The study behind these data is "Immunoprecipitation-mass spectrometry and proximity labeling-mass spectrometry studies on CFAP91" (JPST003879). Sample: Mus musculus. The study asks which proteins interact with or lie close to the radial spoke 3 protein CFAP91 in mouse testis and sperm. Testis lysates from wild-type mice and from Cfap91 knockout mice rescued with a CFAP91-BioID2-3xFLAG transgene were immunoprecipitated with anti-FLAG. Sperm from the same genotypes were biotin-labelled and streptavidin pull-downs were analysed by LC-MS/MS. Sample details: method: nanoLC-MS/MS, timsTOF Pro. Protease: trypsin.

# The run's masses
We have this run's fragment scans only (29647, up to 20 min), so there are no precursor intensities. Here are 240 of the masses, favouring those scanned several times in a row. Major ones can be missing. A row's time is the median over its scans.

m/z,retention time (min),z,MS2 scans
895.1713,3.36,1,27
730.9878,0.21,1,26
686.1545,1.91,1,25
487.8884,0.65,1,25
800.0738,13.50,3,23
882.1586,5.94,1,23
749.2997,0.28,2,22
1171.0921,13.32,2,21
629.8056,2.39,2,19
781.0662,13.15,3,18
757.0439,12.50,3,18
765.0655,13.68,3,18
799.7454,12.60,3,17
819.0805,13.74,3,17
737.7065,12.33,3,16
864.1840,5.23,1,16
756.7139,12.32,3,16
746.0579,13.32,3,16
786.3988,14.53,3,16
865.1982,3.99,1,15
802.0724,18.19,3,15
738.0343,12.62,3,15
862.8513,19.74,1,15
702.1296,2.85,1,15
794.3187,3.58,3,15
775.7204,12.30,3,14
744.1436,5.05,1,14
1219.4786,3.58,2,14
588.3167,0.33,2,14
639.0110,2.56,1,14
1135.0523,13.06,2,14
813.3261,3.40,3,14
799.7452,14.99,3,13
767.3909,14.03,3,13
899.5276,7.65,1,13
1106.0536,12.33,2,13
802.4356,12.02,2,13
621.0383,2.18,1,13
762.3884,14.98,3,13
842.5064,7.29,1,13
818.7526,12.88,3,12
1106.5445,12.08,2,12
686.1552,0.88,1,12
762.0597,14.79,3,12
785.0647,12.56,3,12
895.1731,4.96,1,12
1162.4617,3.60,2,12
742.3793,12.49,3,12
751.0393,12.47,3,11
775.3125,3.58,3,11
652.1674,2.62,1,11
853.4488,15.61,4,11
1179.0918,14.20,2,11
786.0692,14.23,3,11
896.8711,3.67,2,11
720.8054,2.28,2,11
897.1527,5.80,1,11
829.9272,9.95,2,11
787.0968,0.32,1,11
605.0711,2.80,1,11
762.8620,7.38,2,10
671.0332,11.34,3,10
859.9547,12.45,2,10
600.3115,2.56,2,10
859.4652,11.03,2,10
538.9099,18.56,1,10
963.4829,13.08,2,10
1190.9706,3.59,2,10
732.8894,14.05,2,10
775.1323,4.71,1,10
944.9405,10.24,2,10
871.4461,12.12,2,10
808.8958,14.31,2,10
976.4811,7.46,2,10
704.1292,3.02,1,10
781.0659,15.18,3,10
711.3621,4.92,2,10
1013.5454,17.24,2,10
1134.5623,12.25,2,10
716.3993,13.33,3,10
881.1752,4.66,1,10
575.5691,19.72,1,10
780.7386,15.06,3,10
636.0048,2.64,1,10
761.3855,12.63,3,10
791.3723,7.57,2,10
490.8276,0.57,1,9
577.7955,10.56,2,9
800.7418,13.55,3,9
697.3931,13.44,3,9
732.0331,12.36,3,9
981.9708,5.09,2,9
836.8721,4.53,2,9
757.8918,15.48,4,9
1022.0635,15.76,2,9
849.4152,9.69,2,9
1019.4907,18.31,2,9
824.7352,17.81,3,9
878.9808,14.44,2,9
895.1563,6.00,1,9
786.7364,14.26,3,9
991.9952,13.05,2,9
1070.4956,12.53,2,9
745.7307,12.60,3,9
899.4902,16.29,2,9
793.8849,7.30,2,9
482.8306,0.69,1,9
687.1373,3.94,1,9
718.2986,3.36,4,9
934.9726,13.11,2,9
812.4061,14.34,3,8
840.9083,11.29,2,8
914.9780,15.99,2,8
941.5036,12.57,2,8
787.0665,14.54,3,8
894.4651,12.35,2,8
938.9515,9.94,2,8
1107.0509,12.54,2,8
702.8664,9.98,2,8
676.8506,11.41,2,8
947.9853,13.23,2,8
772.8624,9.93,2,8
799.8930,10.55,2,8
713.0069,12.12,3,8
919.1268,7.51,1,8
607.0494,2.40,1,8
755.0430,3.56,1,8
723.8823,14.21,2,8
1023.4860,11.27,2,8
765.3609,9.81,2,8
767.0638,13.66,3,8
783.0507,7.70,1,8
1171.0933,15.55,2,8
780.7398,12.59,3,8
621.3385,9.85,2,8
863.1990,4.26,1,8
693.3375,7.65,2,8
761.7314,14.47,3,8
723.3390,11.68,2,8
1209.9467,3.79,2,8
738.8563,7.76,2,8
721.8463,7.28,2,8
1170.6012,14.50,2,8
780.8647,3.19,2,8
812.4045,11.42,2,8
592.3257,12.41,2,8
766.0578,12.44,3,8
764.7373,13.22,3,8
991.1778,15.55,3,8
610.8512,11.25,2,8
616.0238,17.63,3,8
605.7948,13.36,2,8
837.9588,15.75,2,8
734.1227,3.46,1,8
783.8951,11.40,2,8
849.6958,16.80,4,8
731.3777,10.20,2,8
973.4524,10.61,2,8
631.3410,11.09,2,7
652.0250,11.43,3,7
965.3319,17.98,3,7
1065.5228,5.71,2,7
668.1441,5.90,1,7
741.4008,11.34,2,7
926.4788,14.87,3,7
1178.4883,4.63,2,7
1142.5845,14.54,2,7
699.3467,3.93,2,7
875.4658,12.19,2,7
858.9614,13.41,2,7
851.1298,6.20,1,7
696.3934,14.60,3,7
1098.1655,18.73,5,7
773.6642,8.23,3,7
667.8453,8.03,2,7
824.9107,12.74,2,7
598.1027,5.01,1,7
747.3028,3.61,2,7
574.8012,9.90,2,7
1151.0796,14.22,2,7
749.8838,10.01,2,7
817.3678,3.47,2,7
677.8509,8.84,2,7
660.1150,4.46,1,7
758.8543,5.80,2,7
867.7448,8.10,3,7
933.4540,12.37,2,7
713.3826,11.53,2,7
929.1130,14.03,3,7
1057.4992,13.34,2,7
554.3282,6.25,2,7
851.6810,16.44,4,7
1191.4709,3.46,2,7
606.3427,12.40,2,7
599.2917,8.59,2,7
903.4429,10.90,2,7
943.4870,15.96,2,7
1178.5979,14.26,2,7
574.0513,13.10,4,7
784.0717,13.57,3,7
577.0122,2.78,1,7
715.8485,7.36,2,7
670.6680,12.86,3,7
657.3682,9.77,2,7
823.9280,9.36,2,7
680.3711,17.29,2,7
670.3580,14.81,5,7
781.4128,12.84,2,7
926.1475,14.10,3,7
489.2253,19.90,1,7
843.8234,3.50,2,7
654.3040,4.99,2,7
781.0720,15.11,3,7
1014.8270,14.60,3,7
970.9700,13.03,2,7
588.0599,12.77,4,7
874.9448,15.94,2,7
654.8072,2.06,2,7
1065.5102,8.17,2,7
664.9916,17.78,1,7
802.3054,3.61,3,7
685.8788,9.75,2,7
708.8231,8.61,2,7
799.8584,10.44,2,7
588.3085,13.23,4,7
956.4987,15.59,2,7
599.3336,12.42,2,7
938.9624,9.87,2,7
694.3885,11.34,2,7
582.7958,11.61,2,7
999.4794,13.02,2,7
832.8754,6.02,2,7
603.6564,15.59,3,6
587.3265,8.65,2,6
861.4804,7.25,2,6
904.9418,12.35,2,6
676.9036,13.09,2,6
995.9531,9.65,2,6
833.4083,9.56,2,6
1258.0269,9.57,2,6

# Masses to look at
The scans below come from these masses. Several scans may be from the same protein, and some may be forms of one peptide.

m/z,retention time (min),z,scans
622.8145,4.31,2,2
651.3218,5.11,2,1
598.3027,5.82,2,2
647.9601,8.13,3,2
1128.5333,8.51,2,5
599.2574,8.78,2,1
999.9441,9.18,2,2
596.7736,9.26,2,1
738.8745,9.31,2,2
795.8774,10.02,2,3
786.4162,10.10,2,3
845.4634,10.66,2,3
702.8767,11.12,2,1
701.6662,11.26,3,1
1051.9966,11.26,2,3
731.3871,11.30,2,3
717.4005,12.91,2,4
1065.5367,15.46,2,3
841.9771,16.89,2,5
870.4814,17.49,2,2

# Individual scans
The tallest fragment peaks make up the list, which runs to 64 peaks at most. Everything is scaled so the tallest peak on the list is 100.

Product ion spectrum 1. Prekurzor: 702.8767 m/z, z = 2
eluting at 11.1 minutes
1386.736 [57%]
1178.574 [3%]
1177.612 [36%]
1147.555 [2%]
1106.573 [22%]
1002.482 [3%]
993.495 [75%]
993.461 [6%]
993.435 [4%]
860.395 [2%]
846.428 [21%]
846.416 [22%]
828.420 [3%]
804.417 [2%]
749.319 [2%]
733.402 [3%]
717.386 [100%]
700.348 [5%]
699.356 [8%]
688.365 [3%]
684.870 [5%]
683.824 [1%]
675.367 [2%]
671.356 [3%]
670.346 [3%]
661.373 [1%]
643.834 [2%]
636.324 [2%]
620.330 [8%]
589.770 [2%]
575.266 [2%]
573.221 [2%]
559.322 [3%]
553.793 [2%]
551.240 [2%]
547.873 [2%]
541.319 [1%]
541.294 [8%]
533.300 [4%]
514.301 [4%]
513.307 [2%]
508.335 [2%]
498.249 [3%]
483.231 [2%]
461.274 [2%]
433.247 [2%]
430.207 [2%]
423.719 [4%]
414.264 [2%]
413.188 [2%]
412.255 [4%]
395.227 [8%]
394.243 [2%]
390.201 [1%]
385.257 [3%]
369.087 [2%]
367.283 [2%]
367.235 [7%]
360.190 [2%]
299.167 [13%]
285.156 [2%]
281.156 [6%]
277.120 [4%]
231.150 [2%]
Candidate: QVAIFEPSGSTLR [99%]
Marked peaks:
  277.120 internal FE
  281.156 b3-H2O
  299.167 b3
  390.201 internal IFE
  394.243 b4-H2O
  395.227 b4-NH3
  412.255 b4
  423.719 y8++
  533.300 y5
  541.319 b5-H2O
  553.793 y10++
  559.322 b5
  620.330 y6
  670.346 b6-H2O
  688.365 b6
  717.386 y7
  828.420 y8-H2O
  846.428 y8
  993.495 y9
  1106.573 y10
  1177.612 y11

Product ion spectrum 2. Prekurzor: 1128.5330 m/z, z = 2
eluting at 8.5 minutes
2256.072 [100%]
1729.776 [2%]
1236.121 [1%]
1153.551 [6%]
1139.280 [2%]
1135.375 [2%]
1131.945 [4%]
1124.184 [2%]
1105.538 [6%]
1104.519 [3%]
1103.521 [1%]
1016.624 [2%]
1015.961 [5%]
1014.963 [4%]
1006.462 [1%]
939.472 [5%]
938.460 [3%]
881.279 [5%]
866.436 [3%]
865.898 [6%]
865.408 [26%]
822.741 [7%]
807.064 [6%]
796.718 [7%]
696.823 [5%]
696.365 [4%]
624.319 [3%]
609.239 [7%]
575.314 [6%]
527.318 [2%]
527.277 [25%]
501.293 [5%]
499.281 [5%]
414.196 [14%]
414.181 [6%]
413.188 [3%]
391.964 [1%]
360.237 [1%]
Candidate: [Carbamidomethyl]-AVEGIPAQDSQPENTSAELSR [40%]
Marked peaks:
  414.196 b4
  499.281 a5
  527.277 b5
  575.314 y5
  624.319 b6
  865.408 y16++
  938.460 b9
  1006.462 y9
  1014.963 y19++
  1103.521 y10
  1153.551 b11
  1729.776 y16

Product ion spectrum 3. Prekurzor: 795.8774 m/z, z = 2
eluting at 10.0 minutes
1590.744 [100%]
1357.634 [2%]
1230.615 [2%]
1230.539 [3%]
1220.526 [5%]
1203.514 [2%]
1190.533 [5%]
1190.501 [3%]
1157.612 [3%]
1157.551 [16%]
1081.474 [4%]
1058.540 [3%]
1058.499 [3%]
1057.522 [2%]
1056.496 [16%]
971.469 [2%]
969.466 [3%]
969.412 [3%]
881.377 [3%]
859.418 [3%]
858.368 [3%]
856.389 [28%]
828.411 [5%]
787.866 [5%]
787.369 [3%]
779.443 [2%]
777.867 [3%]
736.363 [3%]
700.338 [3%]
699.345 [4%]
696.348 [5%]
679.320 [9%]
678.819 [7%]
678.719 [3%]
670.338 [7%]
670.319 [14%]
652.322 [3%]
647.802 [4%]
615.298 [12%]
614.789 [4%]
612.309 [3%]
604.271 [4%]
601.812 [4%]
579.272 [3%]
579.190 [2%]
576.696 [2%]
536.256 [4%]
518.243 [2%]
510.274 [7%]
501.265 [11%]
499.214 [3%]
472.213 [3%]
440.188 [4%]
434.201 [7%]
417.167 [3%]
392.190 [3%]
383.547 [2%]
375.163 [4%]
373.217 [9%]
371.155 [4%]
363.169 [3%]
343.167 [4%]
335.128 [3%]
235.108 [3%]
Candidate: SFQATSLC[Carbamidomethyl]WHPTR [99%]
Marked peaks:
  235.108 b2
  363.169 b3
  373.217 y3
  417.167 b4-NH3
  434.201 b4
  510.274 y4
  579.272 y9++
  604.271 b6-H2O
  614.789 y10++
  670.319 y11-NH3++
  678.819 y11++
  679.320 y5-NH3
  696.348 y5
  787.369 prec-NH3++
  787.866 prec-NH3++ iso1
  856.389 y6
  969.466 y7
  1056.496 y8
  1081.474 b9
  1157.551 y9
  1590.744 prec

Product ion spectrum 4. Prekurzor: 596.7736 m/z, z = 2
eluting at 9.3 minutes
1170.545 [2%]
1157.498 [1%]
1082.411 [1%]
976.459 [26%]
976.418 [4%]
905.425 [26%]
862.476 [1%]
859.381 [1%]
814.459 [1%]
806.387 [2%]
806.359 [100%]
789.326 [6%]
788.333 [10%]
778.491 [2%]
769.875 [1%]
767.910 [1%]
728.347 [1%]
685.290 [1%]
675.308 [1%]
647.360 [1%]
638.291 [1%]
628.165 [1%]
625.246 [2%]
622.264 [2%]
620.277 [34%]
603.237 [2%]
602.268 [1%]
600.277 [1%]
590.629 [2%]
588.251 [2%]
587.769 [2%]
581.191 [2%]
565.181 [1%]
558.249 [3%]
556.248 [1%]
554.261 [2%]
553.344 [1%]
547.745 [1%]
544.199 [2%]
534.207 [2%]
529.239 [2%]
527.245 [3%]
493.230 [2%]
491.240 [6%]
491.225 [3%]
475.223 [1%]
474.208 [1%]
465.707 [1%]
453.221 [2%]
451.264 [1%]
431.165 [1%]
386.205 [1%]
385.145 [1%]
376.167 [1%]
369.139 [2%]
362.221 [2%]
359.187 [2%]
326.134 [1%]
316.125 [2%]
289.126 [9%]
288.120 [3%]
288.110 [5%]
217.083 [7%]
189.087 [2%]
Candidate: SEAVWENMAR [99%]
Marked peaks:
  189.087 a2
  217.083 b2
  288.120 b3
  359.187 y3-H2O
  453.221 y7++
  474.208 y4-NH3
  491.240 y4
  529.239 internal VWEN
  587.769 prec-H2O++
  588.251 prec-NH3++
  602.268 y5-H2O
  620.277 y5
  789.326 y6-NH3
  806.359 y6
  905.425 y7
  976.459 y8

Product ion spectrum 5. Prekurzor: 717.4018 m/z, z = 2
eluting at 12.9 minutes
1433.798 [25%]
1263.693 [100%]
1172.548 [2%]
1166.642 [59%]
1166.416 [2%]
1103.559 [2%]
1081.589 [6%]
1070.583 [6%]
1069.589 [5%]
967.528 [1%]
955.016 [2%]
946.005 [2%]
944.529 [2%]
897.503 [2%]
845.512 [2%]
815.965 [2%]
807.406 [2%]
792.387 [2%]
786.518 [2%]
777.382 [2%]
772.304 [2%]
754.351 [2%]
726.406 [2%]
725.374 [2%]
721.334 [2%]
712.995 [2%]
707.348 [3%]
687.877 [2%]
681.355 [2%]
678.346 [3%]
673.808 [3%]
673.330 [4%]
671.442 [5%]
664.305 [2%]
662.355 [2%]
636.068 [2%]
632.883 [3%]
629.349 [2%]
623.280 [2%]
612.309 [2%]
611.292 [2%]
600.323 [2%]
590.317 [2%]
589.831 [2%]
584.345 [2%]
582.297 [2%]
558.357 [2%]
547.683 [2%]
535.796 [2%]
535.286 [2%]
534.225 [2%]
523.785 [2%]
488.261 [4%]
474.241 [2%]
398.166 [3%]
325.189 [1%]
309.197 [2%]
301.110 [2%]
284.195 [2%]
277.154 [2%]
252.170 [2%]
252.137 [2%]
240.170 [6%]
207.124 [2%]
Candidate: [Carbamidomethyl]-LPPPGEDLVQLAK [90%]
Marked peaks:
  240.170 a2
  558.357 y5
  671.442 y6
  897.503 y8-H2O
  1069.589 y10
  1070.583 y10 iso1
  1103.559 b10
  1166.642 y11
  1263.693 y12
  1433.798 prec

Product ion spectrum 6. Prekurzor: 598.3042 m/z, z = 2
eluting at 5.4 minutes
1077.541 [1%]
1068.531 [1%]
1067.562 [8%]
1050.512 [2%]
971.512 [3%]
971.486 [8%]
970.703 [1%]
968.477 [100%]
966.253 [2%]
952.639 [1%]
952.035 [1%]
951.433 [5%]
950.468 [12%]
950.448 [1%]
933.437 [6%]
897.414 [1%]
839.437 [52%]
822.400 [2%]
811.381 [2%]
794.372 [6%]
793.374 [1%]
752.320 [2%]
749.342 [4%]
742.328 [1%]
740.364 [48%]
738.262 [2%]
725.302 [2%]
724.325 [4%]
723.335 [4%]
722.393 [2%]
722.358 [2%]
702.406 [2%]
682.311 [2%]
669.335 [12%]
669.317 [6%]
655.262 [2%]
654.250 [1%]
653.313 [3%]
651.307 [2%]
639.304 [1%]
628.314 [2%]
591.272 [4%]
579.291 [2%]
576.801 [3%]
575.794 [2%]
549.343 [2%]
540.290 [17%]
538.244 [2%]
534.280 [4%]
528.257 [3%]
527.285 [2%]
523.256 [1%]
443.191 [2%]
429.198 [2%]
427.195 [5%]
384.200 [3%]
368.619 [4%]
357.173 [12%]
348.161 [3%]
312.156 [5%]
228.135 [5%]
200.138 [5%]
Candidate: [Carbamidomethyl]-AVEVAELHDR [85%]
Marked peaks:
  200.138 a2
  228.135 b2
  357.173 b3
  429.198 internal EVAE
  523.256 y4-NH3
  527.285 b5
  534.280 y9++
  540.290 y4
  669.335 y5
  722.358 y6-H2O
  723.335 y6-NH3
  740.364 y6
  822.400 y7-NH3
  839.437 y7
  950.468 y8-H2O
  968.477 y8
  1050.512 y9-NH3
  1067.562 y9

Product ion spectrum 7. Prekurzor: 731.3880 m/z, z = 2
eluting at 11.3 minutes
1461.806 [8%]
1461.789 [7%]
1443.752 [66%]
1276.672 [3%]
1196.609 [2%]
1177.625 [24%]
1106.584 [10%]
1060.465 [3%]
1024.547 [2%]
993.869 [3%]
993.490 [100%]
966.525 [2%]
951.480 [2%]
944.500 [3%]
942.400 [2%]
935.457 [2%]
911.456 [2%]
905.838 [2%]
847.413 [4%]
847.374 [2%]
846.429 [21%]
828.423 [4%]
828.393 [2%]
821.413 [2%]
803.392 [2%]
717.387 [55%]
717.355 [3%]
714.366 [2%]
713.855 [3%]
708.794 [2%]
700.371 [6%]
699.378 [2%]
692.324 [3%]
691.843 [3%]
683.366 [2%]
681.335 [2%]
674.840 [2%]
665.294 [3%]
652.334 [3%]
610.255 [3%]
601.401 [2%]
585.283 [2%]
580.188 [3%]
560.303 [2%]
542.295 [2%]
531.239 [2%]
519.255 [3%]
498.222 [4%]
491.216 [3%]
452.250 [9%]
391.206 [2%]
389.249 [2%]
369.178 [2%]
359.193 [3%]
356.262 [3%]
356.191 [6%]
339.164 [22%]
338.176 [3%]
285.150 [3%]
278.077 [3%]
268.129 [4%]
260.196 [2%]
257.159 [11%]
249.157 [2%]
Compared with scan 1, this peptide measures about 57.02 Da heavier. Shared peaks include that scan's y7, y8, y9, y10 and y11. Shifted by that mass: that scan's b3 to 356.191.
Candidate: [Carbamidomethyl]-QVAIFEPSGSTLR [70%]
Marked peaks:
  257.159 a2
  268.129 b2-NH3
  285.150 b2
  338.176 b3-H2O
  339.164 b3-NH3
  356.191 b3
  359.193 y7++
  389.249 y3
  452.250 b4-NH3
  699.378 y7-H2O
  700.371 y7-NH3
  717.387 y7
  828.423 y8-H2O
  846.429 y8
  911.456 b8-H2O
  993.490 y9
  1106.584 y10
  1177.625 y11
  1276.672 y12

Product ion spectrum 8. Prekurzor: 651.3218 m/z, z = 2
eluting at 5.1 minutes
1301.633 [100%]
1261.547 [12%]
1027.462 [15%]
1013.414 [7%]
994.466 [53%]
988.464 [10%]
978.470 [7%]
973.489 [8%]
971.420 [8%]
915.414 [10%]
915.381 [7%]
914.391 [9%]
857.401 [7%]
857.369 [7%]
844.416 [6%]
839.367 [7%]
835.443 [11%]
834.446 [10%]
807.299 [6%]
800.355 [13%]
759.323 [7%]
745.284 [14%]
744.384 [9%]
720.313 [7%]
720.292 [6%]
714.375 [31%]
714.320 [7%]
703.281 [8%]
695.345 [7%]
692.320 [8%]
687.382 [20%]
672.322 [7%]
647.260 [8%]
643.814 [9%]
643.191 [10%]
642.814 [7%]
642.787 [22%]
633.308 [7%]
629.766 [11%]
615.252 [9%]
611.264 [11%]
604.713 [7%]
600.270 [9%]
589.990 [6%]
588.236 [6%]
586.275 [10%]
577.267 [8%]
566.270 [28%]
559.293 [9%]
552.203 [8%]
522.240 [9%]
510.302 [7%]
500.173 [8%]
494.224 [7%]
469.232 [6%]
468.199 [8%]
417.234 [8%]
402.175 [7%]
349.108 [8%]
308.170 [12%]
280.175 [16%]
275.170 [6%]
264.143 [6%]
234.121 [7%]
Candidate: [Carbamidomethyl]-IHC[Carbamidomethyl]FQGNIQK [80%]
Marked peaks:
  275.170 y2
  280.175 a2
  308.170 b2
  468.199 b3
  566.270 y9++
  642.814 prec-NH3++
  687.382 y6
  800.355 b6
  834.446 y7
  835.443 y7 iso1
  914.391 b7
  994.466 y8
  1027.462 b8
  1301.633 prec

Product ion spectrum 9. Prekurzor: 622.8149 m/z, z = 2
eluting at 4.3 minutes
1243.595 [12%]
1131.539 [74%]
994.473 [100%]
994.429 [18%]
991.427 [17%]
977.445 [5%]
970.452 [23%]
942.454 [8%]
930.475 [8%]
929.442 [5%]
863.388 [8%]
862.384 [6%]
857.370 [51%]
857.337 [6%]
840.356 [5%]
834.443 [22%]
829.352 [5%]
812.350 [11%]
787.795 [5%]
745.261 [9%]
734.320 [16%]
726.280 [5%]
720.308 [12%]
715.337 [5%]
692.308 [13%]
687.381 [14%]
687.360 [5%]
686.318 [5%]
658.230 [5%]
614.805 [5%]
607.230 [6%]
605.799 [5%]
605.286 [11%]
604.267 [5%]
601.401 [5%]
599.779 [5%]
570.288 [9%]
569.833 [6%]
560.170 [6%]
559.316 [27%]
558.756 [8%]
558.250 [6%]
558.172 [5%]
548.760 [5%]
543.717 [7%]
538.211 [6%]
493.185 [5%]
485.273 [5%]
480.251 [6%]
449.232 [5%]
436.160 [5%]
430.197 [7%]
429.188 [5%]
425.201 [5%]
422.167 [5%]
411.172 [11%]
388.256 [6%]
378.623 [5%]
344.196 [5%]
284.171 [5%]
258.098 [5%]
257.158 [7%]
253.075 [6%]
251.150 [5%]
Candidate: IHC[Carbamidomethyl]FQGNIQK [99%]
Marked peaks:
  251.150 b2
  257.158 y2-H2O
  344.196 y6++
  388.256 y3
  429.188 b7++
  485.273 y4-NH3
  493.185 internal C[Carbamidomethyl]FQG
  558.250 b4
  559.316 y5
  686.318 b5
  687.381 y6
  834.443 y7
  840.356 b7-NH3
  857.370 b7
  942.454 a8
  970.452 b8
  977.445 y8-NH3
  994.473 y8
  1131.539 y9

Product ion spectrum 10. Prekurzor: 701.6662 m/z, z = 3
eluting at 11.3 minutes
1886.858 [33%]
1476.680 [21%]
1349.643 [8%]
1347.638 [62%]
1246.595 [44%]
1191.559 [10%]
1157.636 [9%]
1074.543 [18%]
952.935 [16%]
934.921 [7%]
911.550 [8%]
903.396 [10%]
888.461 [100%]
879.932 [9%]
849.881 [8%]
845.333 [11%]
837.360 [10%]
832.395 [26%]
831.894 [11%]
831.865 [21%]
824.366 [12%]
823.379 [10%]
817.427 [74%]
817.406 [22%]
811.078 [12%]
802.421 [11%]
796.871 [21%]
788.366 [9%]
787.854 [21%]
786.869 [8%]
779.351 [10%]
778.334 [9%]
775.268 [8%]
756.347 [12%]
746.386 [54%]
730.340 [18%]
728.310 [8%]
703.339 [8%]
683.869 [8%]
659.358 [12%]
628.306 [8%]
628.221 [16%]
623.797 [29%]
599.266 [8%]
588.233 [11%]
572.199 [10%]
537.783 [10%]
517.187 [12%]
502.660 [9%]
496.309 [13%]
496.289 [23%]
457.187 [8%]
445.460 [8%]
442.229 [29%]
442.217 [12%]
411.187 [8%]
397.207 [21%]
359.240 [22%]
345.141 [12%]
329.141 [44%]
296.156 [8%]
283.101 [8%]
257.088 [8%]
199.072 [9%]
Candidate: [Carbamidomethyl]-AAEIANETGDWAASYHLAR [70%]
Marked peaks:
  329.141 b3
  345.141 internal NET
  359.240 y3
  442.229 b4
  537.783 y9++
  623.797 y11++
  659.358 y5
  730.340 y13-NH3++
  746.386 y6
  756.347 b7
  786.869 y14-H2O++
  817.427 y7
  888.461 y8
  1074.543 y9
  1246.595 y11
  1347.638 y12
  1476.680 y13
  1886.858 y17-NH3

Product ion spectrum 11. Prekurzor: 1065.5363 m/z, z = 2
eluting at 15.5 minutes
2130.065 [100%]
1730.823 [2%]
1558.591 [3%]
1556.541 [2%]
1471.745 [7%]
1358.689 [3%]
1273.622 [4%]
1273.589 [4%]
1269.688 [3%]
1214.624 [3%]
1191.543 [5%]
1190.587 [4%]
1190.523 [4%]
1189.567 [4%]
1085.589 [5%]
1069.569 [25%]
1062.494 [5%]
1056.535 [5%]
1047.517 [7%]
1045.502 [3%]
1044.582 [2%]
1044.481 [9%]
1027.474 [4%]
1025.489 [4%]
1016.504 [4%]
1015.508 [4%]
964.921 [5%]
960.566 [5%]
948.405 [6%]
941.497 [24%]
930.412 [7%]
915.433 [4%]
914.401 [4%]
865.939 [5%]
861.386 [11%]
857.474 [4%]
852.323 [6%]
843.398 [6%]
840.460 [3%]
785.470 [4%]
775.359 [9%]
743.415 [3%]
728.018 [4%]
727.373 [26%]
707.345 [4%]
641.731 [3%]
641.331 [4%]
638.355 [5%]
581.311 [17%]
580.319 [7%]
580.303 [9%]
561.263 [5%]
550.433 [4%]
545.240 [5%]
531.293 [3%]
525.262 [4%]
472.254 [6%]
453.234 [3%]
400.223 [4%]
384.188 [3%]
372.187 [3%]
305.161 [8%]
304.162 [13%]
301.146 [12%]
Candidate: TAQVASTDSSIQTLFYIER [99%]
Marked peaks:
  301.146 b3
  304.162 y2
  400.223 b4
  580.303 y4
  641.331 b7-H2O
  727.373 y5
  840.460 y6
  843.398 b9-H2O
  861.386 b9
  865.939 y15++
  930.412 b10-H2O
  941.497 y7
  1044.481 b11-NH3
  1056.535 prec-H2O++
  1069.569 y8
  1189.567 b12
  1269.688 y10
  1273.589 b13-NH3
  1471.745 y12
  2130.065 prec

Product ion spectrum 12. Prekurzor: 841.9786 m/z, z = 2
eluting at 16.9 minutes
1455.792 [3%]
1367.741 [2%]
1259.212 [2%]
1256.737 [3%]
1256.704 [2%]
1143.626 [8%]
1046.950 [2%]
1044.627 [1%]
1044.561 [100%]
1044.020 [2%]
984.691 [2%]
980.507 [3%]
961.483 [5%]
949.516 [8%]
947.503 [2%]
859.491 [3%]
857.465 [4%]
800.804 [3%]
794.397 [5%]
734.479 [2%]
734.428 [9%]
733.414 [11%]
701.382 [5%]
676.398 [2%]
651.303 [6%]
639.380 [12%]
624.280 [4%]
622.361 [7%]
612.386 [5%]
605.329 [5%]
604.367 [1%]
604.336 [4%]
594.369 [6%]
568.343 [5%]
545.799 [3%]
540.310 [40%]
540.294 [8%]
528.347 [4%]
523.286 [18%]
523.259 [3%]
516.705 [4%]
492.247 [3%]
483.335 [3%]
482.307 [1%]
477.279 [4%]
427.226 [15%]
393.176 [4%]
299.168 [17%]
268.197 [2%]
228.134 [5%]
Candidate: NLAQLVPDVGSITSLR [99%]
Marked peaks:
  228.134 b2
  299.168 b3
  427.226 b4
  523.286 b5-NH3
  540.310 b5
  622.361 b6-NH3
  639.380 b6
  676.398 y6
  733.414 y7
  947.503 y9
  1044.561 y10
  1143.626 y11
  1256.737 y12
  1367.741 y13-NH3
  1455.792 y14

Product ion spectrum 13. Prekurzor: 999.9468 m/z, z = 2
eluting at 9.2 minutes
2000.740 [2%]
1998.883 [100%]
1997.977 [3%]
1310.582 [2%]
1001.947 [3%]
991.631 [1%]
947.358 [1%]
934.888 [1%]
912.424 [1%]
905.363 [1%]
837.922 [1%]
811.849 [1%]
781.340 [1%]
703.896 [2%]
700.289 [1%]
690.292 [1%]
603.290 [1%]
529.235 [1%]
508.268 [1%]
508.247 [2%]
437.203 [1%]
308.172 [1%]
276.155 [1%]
Candidate: [Carbamidomethyl]-HLEASADC[Carbamidomethyl]GQALSYYEK [30%]; H[Carbamidomethyl]LEASADC[Carbamidomethyl]GQALSYYEK [5%]
The fragments leave the site open.
Marked peaks for the first candidate:
  276.155 y2
  308.172 b2
  508.247 b4
  690.292 b13-H2O++
  781.340 b7
  1310.582 b12
  1998.883 prec

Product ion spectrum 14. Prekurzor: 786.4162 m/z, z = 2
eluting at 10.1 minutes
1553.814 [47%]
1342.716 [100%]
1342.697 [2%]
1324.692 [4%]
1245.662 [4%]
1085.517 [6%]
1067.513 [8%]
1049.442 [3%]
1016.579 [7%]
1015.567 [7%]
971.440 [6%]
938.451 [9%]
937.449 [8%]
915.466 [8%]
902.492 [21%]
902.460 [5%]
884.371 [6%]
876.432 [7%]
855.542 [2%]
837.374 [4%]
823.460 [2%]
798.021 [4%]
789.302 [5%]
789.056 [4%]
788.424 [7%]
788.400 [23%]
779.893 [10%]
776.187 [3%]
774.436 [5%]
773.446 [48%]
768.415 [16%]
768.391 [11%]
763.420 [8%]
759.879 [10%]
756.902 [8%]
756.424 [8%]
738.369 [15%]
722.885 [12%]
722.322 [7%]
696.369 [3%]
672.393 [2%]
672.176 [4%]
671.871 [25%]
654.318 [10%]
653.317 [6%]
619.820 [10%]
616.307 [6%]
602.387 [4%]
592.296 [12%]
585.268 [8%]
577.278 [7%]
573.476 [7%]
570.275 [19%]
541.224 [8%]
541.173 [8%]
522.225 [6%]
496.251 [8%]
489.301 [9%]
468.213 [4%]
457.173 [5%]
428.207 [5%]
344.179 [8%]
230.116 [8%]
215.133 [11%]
Candidate: QTPTELEGNITQIK [99%]
Marked peaks:
  230.116 b2
  344.179 internal TEL
  428.207 b4
  489.301 y4
  570.275 internal PTELE
  602.387 y5
  653.317 b6-NH3
  671.871 y12++
  756.424 y7-NH3
  773.446 y7
  902.492 y8
  1015.567 y9
  1016.579 y9 iso1
  1245.662 y11
  1324.692 y12-H2O
  1342.716 y12

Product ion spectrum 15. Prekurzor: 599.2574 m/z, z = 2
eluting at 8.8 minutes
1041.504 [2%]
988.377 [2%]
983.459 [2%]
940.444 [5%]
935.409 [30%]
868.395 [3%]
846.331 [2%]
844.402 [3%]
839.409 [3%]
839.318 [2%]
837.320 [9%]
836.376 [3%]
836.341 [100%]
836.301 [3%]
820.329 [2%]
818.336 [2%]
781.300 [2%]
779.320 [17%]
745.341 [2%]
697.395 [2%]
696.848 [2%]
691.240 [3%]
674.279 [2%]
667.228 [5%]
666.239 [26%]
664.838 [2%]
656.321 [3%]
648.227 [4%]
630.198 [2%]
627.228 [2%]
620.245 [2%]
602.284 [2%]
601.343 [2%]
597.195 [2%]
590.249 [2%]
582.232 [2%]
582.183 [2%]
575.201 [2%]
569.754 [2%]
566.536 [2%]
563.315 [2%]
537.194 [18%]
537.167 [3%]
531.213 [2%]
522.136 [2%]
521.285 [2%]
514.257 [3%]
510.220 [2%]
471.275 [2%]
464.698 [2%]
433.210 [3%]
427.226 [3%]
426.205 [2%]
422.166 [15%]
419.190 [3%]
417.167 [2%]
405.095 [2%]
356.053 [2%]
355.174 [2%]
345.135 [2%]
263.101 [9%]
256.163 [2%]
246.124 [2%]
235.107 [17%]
Candidate: DFVGLEDC[Carbamidomethyl]DK [99%]
Marked peaks:
  235.107 a2
  263.101 b2
  419.190 b4
  422.166 y3
  537.194 y4
  590.249 prec-H2O++
  648.227 y5-H2O
  666.239 y5
  779.320 y6
  818.336 y7-H2O
  836.341 y7
  935.409 y8

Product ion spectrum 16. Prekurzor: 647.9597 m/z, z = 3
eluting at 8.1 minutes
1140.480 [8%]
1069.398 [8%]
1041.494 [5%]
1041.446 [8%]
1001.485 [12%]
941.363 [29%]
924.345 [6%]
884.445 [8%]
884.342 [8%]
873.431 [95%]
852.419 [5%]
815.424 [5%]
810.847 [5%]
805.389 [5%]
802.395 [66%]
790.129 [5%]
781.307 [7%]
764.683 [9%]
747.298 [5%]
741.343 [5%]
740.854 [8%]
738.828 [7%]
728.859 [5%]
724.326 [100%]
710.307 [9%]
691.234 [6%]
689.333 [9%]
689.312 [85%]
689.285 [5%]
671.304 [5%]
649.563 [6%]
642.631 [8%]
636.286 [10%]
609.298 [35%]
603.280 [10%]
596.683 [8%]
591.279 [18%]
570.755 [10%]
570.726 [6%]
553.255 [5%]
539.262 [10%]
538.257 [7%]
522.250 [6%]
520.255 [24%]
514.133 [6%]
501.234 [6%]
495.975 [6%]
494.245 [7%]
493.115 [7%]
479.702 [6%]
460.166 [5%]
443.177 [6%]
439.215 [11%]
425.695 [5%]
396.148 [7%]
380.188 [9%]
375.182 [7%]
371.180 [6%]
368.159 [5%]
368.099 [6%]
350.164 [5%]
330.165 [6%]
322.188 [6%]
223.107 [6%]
Candidate: HLEASADC[Carbamidomethyl]GQALSYYEK [99%]
Marked peaks:
  380.188 b3
  439.215 y3
  520.255 b5-H2O
  538.257 b5
  591.279 b6-H2O
  609.298 b6
  671.304 y5-H2O
  689.312 y5
  724.326 b7
  802.395 y6
  873.431 y7
  884.342 b8
  941.363 b9
  1001.485 y8
  1041.494 y9-NH3
  1140.480 b11

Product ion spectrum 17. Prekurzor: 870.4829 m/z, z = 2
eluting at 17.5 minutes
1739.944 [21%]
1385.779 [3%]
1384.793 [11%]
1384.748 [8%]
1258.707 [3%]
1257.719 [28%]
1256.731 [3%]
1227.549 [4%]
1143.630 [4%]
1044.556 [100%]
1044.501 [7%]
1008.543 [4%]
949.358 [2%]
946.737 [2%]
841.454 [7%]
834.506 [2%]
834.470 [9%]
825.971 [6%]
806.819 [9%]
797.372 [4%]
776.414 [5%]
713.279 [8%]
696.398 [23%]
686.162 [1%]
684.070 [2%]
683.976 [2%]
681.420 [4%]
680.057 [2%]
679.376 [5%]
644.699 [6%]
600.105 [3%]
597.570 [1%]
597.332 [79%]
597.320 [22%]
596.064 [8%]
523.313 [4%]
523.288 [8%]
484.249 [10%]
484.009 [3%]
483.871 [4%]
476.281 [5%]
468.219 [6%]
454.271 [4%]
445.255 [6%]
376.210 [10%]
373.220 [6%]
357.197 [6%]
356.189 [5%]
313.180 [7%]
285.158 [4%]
Candidate: [Carbamidomethyl]-NLAQLVPDVGSITSLR [40%]
Marked peaks:
  285.158 b2
  356.189 b3
  476.281 y4
  484.249 b4
  597.332 b5
  679.376 b6-NH3
  696.398 b6
  776.414 b7-NH3
  1044.556 y10
  1143.630 y11
  1256.731 y12
  1384.793 y13

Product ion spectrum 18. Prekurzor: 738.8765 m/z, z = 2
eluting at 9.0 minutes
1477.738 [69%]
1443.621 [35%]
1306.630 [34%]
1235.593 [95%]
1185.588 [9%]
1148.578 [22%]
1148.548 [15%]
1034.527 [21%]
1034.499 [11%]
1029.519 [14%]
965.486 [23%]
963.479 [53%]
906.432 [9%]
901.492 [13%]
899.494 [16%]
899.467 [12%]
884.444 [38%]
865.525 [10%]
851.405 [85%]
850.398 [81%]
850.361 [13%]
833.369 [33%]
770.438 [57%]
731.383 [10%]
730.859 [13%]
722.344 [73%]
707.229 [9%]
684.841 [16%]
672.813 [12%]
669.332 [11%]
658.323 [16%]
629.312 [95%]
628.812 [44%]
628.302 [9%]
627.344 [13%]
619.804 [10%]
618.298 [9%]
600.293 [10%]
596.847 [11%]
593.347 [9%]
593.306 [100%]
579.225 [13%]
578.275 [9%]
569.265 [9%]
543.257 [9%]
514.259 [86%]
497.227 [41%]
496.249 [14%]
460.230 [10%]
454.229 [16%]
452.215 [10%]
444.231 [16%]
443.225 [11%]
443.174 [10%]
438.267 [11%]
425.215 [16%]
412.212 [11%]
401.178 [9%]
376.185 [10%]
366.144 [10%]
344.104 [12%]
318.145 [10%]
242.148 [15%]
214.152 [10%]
Candidate: [Carbamidomethyl]-LASNALQEPSSFR [80%]
Marked peaks:
  214.152 a2
  242.148 b2
  425.215 b4-H2O
  443.225 b4
  496.249 y4
  497.227 b5-NH3
  514.259 b5
  593.306 y5
  618.298 y11++
  627.344 b6
  722.344 y6
  833.369 y7-NH3
  850.398 y7
  851.405 y7 iso1
  884.444 b8
  963.479 y8
  1034.527 y9
  1148.578 y10
  1235.593 y11
  1306.630 y12

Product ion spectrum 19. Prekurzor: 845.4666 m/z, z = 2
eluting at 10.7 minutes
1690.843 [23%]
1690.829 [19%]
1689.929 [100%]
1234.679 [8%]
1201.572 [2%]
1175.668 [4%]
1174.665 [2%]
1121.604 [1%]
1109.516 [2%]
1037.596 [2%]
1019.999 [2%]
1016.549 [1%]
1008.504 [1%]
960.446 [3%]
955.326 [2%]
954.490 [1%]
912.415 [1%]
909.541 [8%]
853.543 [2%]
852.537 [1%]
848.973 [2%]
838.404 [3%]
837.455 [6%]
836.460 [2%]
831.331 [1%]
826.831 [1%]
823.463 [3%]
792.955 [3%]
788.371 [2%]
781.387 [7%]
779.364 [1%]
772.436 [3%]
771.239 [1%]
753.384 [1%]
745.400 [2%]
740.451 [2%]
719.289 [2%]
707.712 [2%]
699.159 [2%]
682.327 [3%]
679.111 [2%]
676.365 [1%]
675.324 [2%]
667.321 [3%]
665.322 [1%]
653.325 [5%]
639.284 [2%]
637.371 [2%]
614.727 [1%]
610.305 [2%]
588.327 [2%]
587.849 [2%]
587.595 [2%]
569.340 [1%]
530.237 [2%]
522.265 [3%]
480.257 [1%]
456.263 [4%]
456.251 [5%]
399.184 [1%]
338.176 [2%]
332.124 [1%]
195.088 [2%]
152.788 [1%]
Candidate: TVDTVHQGLGLLPPSR [99%]
Marked peaks:
  399.184 b4-H2O
  456.251 y4
  569.340 y5
  587.849 y11++
  637.371 y12++
  653.325 b6
  745.400 y14++
  753.384 a7
  781.387 b7
  836.460 prec-H2O++
  838.404 b8
  852.537 y8
  909.541 y9
  1008.504 b10
  1037.596 y10
  1121.604 b11
  1174.665 y11
  1234.679 b12
  1689.929 prec

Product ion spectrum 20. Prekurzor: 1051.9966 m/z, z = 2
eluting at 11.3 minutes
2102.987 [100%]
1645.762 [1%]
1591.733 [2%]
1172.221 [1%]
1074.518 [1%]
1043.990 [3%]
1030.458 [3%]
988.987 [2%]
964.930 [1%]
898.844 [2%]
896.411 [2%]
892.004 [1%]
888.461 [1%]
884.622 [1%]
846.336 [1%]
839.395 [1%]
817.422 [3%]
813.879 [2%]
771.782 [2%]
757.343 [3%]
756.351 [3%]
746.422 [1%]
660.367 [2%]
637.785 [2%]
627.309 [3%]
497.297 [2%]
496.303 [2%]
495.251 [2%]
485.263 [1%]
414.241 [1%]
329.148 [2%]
Candidate: [Carbamidomethyl]-AAEIANETGDWAASYHLAR [35%]
Marked peaks:
  329.148 b3
  495.251 b5-H2O
  496.303 y4
  627.309 b6
  756.351 b7
  817.422 y7
  839.395 b8-H2O
  888.461 y8
  896.411 b9-H2O
  964.930 b18++
  2102.987 prec

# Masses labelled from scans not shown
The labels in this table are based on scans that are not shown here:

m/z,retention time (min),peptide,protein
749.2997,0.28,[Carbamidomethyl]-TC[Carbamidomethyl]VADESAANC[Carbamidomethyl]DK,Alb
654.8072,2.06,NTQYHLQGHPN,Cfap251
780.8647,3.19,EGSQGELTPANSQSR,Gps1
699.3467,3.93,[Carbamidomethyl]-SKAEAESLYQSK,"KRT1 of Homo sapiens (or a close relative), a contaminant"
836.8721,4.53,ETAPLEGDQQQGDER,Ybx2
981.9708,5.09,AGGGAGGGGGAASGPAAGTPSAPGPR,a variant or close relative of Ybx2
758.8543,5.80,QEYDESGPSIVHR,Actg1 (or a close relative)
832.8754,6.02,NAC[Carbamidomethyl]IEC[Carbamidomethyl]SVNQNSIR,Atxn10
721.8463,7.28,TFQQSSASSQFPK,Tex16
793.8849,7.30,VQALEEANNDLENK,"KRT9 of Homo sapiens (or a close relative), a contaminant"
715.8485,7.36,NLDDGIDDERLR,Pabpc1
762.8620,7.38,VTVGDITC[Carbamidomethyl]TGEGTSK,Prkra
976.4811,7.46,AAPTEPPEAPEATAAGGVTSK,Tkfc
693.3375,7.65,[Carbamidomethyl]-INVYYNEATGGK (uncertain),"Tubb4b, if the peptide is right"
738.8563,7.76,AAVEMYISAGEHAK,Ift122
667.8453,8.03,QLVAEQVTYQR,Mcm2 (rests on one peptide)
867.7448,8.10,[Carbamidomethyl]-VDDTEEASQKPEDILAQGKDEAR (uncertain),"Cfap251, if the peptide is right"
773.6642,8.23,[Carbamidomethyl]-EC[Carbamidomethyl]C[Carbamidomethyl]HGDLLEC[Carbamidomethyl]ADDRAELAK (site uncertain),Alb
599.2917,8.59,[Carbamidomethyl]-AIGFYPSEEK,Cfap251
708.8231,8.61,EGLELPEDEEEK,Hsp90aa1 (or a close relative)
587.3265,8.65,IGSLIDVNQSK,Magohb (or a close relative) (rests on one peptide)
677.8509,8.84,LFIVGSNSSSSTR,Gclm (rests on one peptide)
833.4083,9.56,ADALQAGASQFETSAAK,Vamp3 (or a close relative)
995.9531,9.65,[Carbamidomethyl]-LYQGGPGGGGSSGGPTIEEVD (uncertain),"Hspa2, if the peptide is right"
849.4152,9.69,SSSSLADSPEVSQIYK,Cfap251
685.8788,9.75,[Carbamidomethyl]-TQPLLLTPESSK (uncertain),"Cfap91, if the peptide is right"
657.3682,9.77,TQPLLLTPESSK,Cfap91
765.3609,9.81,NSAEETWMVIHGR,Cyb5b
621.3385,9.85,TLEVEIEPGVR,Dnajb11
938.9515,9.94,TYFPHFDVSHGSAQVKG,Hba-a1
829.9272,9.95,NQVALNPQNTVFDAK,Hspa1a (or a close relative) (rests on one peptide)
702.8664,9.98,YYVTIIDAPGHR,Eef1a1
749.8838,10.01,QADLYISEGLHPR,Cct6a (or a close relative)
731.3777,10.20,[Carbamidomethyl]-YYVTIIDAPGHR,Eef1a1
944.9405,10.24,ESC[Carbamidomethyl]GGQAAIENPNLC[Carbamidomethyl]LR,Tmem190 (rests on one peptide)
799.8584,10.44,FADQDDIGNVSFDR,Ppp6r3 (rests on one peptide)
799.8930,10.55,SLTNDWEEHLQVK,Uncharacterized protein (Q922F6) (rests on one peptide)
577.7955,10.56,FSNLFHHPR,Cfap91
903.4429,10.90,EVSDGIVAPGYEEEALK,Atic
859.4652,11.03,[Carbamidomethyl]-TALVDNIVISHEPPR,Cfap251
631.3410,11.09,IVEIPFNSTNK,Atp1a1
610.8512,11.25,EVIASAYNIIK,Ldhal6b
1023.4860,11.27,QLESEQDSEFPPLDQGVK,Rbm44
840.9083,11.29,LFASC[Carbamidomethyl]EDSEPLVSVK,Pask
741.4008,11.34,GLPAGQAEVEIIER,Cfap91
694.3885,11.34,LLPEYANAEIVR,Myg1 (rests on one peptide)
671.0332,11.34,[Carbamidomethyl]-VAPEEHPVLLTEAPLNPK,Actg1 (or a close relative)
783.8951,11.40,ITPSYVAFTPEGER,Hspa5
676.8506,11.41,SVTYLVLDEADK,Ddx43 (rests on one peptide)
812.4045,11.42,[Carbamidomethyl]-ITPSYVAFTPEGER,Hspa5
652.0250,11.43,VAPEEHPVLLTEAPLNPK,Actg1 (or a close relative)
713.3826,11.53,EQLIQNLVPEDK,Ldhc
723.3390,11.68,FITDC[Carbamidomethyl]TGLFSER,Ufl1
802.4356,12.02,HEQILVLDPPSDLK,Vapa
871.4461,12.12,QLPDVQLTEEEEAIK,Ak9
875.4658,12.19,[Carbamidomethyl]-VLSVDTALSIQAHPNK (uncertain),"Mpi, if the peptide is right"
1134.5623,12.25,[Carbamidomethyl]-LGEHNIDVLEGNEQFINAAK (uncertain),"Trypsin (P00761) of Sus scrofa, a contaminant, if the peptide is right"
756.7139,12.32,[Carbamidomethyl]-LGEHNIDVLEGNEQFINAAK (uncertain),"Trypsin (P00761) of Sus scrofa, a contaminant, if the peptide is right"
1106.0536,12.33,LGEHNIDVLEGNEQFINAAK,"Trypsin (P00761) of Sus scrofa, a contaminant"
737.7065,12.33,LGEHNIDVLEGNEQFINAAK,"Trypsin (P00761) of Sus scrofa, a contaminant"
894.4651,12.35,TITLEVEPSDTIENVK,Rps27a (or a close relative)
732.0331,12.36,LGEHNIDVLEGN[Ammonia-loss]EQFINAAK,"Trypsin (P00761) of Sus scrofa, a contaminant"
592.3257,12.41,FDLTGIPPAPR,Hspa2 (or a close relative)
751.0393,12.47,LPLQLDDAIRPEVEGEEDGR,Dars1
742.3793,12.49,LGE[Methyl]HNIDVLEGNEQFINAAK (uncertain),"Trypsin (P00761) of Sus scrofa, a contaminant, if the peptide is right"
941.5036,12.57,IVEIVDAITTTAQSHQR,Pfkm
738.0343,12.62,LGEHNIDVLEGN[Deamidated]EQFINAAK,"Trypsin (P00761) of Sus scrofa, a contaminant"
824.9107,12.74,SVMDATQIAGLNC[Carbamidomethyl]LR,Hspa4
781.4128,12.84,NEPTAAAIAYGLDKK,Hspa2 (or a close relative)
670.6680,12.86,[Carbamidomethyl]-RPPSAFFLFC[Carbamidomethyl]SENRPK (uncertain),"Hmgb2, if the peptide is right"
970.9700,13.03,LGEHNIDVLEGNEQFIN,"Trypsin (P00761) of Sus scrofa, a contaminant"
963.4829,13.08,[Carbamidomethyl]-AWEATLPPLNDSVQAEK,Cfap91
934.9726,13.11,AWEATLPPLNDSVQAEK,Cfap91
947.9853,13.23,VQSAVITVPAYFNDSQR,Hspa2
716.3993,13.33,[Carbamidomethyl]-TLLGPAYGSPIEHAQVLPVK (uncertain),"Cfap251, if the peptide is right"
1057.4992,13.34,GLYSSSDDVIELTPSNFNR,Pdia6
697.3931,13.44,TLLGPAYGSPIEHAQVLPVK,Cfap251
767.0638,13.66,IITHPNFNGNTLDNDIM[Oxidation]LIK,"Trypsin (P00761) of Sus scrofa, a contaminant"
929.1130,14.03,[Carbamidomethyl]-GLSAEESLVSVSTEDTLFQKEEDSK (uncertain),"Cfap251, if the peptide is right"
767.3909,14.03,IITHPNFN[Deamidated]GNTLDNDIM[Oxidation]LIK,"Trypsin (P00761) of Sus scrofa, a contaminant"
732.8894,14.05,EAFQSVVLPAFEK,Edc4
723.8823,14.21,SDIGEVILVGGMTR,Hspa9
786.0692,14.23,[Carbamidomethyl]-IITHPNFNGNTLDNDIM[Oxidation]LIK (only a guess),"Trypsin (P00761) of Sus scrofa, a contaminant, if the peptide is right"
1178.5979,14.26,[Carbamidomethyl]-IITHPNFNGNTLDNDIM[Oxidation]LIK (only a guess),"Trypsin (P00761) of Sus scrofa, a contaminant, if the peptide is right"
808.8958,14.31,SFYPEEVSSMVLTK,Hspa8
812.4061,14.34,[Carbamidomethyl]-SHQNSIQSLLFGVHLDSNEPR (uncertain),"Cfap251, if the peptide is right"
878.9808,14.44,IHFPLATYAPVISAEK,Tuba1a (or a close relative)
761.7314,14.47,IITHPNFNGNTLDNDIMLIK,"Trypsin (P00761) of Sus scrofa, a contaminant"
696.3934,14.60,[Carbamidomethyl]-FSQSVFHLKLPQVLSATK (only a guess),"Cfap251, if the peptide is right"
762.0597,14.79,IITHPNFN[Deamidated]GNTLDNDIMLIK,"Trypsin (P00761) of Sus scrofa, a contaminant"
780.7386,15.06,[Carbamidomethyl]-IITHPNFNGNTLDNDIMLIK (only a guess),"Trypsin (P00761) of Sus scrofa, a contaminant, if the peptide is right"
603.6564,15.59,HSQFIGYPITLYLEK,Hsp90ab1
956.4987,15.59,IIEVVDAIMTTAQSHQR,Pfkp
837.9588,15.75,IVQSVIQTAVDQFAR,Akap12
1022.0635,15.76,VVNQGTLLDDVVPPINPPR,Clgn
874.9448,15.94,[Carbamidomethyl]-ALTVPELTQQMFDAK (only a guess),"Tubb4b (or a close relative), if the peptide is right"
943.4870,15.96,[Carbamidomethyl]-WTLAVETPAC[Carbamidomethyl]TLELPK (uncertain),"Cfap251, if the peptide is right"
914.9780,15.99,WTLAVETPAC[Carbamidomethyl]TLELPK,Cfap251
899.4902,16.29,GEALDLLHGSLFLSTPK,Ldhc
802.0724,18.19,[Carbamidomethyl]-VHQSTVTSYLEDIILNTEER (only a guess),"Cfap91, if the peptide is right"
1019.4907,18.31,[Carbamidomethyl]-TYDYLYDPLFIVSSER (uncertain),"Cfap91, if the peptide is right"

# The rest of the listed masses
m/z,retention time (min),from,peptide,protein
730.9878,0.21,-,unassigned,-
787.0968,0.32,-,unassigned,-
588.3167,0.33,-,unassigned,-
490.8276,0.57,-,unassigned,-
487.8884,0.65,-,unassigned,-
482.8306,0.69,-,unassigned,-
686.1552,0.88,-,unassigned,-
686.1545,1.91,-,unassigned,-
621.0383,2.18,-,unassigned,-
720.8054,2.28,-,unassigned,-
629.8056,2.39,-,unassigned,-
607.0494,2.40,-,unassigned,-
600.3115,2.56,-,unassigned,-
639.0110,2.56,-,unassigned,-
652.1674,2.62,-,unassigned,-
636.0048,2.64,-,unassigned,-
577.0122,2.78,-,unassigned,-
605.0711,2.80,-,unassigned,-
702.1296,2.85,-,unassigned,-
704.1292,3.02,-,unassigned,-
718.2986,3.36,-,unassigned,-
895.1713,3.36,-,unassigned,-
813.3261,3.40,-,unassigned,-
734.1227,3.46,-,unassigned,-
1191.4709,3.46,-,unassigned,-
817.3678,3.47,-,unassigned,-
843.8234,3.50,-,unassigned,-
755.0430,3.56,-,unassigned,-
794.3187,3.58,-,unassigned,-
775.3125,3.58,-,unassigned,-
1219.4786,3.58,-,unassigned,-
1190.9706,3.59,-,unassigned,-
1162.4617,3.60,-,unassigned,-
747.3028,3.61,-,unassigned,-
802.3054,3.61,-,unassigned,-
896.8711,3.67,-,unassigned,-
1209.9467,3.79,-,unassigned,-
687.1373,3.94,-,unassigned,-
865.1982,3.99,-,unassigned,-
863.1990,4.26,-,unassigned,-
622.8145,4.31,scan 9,IHC[Carbamidomethyl]FQGNIQK,Ift140
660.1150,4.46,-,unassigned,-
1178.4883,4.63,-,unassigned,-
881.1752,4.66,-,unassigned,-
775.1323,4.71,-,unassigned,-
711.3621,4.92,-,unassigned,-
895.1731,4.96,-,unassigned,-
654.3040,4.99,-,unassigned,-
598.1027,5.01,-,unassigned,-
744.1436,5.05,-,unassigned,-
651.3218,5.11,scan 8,[Carbamidomethyl]-IHC[Carbamidomethyl]FQGNIQK (uncertain),"Ift140, if the peptide is right"
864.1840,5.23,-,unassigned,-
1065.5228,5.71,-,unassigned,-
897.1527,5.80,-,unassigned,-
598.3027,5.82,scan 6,[Carbamidomethyl]-AVEVAELHDR,Ift140
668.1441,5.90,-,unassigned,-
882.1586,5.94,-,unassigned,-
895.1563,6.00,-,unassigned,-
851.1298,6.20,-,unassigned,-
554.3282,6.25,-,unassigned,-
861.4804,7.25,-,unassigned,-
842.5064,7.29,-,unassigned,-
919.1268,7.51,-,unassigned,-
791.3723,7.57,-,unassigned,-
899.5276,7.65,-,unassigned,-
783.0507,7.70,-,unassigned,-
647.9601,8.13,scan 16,HLEASADC[Carbamidomethyl]GQALSYYEK,Ift140
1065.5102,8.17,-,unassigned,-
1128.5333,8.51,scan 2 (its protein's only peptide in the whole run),[Carbamidomethyl]-AVEGIPAQDSQPENTSAELSR (only a guess),"Trafd1, if the peptide is right (rests on one peptide)"
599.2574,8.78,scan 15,DFVGLEDC[Carbamidomethyl]DK,Ift140
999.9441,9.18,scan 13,[Carbamidomethyl]-HLEASADC[Carbamidomethyl]GQALSYYEK (only a guess),"Ift140, if the peptide is right"
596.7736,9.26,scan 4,SEAVWENMAR,Ift140
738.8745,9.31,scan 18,[Carbamidomethyl]-LASNALQEPSSFR (uncertain),"Ythdc2, if the peptide is right"
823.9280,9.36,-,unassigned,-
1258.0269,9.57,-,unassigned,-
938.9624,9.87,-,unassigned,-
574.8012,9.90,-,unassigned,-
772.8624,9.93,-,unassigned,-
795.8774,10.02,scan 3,SFQATSLC[Carbamidomethyl]WHPTR,Ift140
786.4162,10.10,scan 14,QTPTELEGNITQIK,Ift140
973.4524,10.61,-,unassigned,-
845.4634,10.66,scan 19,TVDTVHQGLGLLPPSR,Ift140
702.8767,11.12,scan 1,QVAIFEPSGSTLR,Ift140
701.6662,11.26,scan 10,[Carbamidomethyl]-AAEIANETGDWAASYHLAR (uncertain),"Ift140, if the peptide is right"
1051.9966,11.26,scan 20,[Carbamidomethyl]-AAEIANETGDWAASYHLAR (only a guess),"Ift140, if the peptide is right"
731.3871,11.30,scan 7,[Carbamidomethyl]-QVAIFEPSGSTLR (uncertain),"Ift140, if the peptide is right"
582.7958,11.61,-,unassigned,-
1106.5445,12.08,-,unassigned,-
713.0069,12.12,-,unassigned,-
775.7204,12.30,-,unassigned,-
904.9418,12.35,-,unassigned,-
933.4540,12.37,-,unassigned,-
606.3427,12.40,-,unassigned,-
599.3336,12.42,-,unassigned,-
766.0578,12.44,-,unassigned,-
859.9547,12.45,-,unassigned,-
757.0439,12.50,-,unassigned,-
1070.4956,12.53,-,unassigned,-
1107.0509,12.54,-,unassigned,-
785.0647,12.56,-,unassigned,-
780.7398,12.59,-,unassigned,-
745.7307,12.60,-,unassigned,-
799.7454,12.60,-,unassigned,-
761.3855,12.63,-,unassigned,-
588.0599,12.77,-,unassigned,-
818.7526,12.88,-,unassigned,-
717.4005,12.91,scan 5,[Carbamidomethyl]-LPPPGEDLVQLAK,Ift140
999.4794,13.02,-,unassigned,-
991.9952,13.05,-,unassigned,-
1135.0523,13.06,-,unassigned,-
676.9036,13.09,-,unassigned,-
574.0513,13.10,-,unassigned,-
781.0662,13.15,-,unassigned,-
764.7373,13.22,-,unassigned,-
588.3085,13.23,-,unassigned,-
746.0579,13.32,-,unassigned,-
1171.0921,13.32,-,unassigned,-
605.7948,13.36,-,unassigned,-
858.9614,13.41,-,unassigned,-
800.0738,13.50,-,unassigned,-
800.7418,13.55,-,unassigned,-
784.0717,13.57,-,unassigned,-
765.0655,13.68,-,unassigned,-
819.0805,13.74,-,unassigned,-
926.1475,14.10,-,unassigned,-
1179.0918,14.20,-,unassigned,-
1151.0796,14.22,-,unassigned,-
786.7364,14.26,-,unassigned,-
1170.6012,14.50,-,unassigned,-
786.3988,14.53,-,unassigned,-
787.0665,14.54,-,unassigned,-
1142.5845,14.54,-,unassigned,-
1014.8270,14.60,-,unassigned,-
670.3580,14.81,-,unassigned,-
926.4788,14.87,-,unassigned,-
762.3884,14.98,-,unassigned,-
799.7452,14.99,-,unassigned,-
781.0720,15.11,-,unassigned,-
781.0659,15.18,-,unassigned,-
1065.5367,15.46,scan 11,TAQVASTDSSIQTLFYIER,Ift140
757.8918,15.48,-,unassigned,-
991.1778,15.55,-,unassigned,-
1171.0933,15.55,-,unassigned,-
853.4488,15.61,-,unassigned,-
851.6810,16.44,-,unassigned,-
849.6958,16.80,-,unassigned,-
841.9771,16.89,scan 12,NLAQLVPDVGSITSLR,Ift140
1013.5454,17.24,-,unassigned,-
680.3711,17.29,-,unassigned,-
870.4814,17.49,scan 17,[Carbamidomethyl]-NLAQLVPDVGSITSLR (only a guess),"Ift140, if the peptide is right"
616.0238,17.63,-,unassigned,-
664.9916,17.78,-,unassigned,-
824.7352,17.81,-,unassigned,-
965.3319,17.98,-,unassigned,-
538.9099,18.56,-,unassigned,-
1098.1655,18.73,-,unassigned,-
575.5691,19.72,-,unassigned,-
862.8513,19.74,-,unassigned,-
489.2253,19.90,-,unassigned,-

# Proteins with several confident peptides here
- Scans 1, 3, 4, 5, 6, 9, 11, 12, 14, 15, 16 and 19: 12 peptides of Intraflagellar transport protein 140 homolog (Ift140, E9PY46). These scans cover residues 61-73, 159-171, 223-241, 372-385, 463-475, 561-576, 762-771, 801-810, 889-898, 911-927, 991-1000 and 1420-1435 of its 1464 residues. Scans 7, 8, 10, 13, 17 and 20 may belong here too.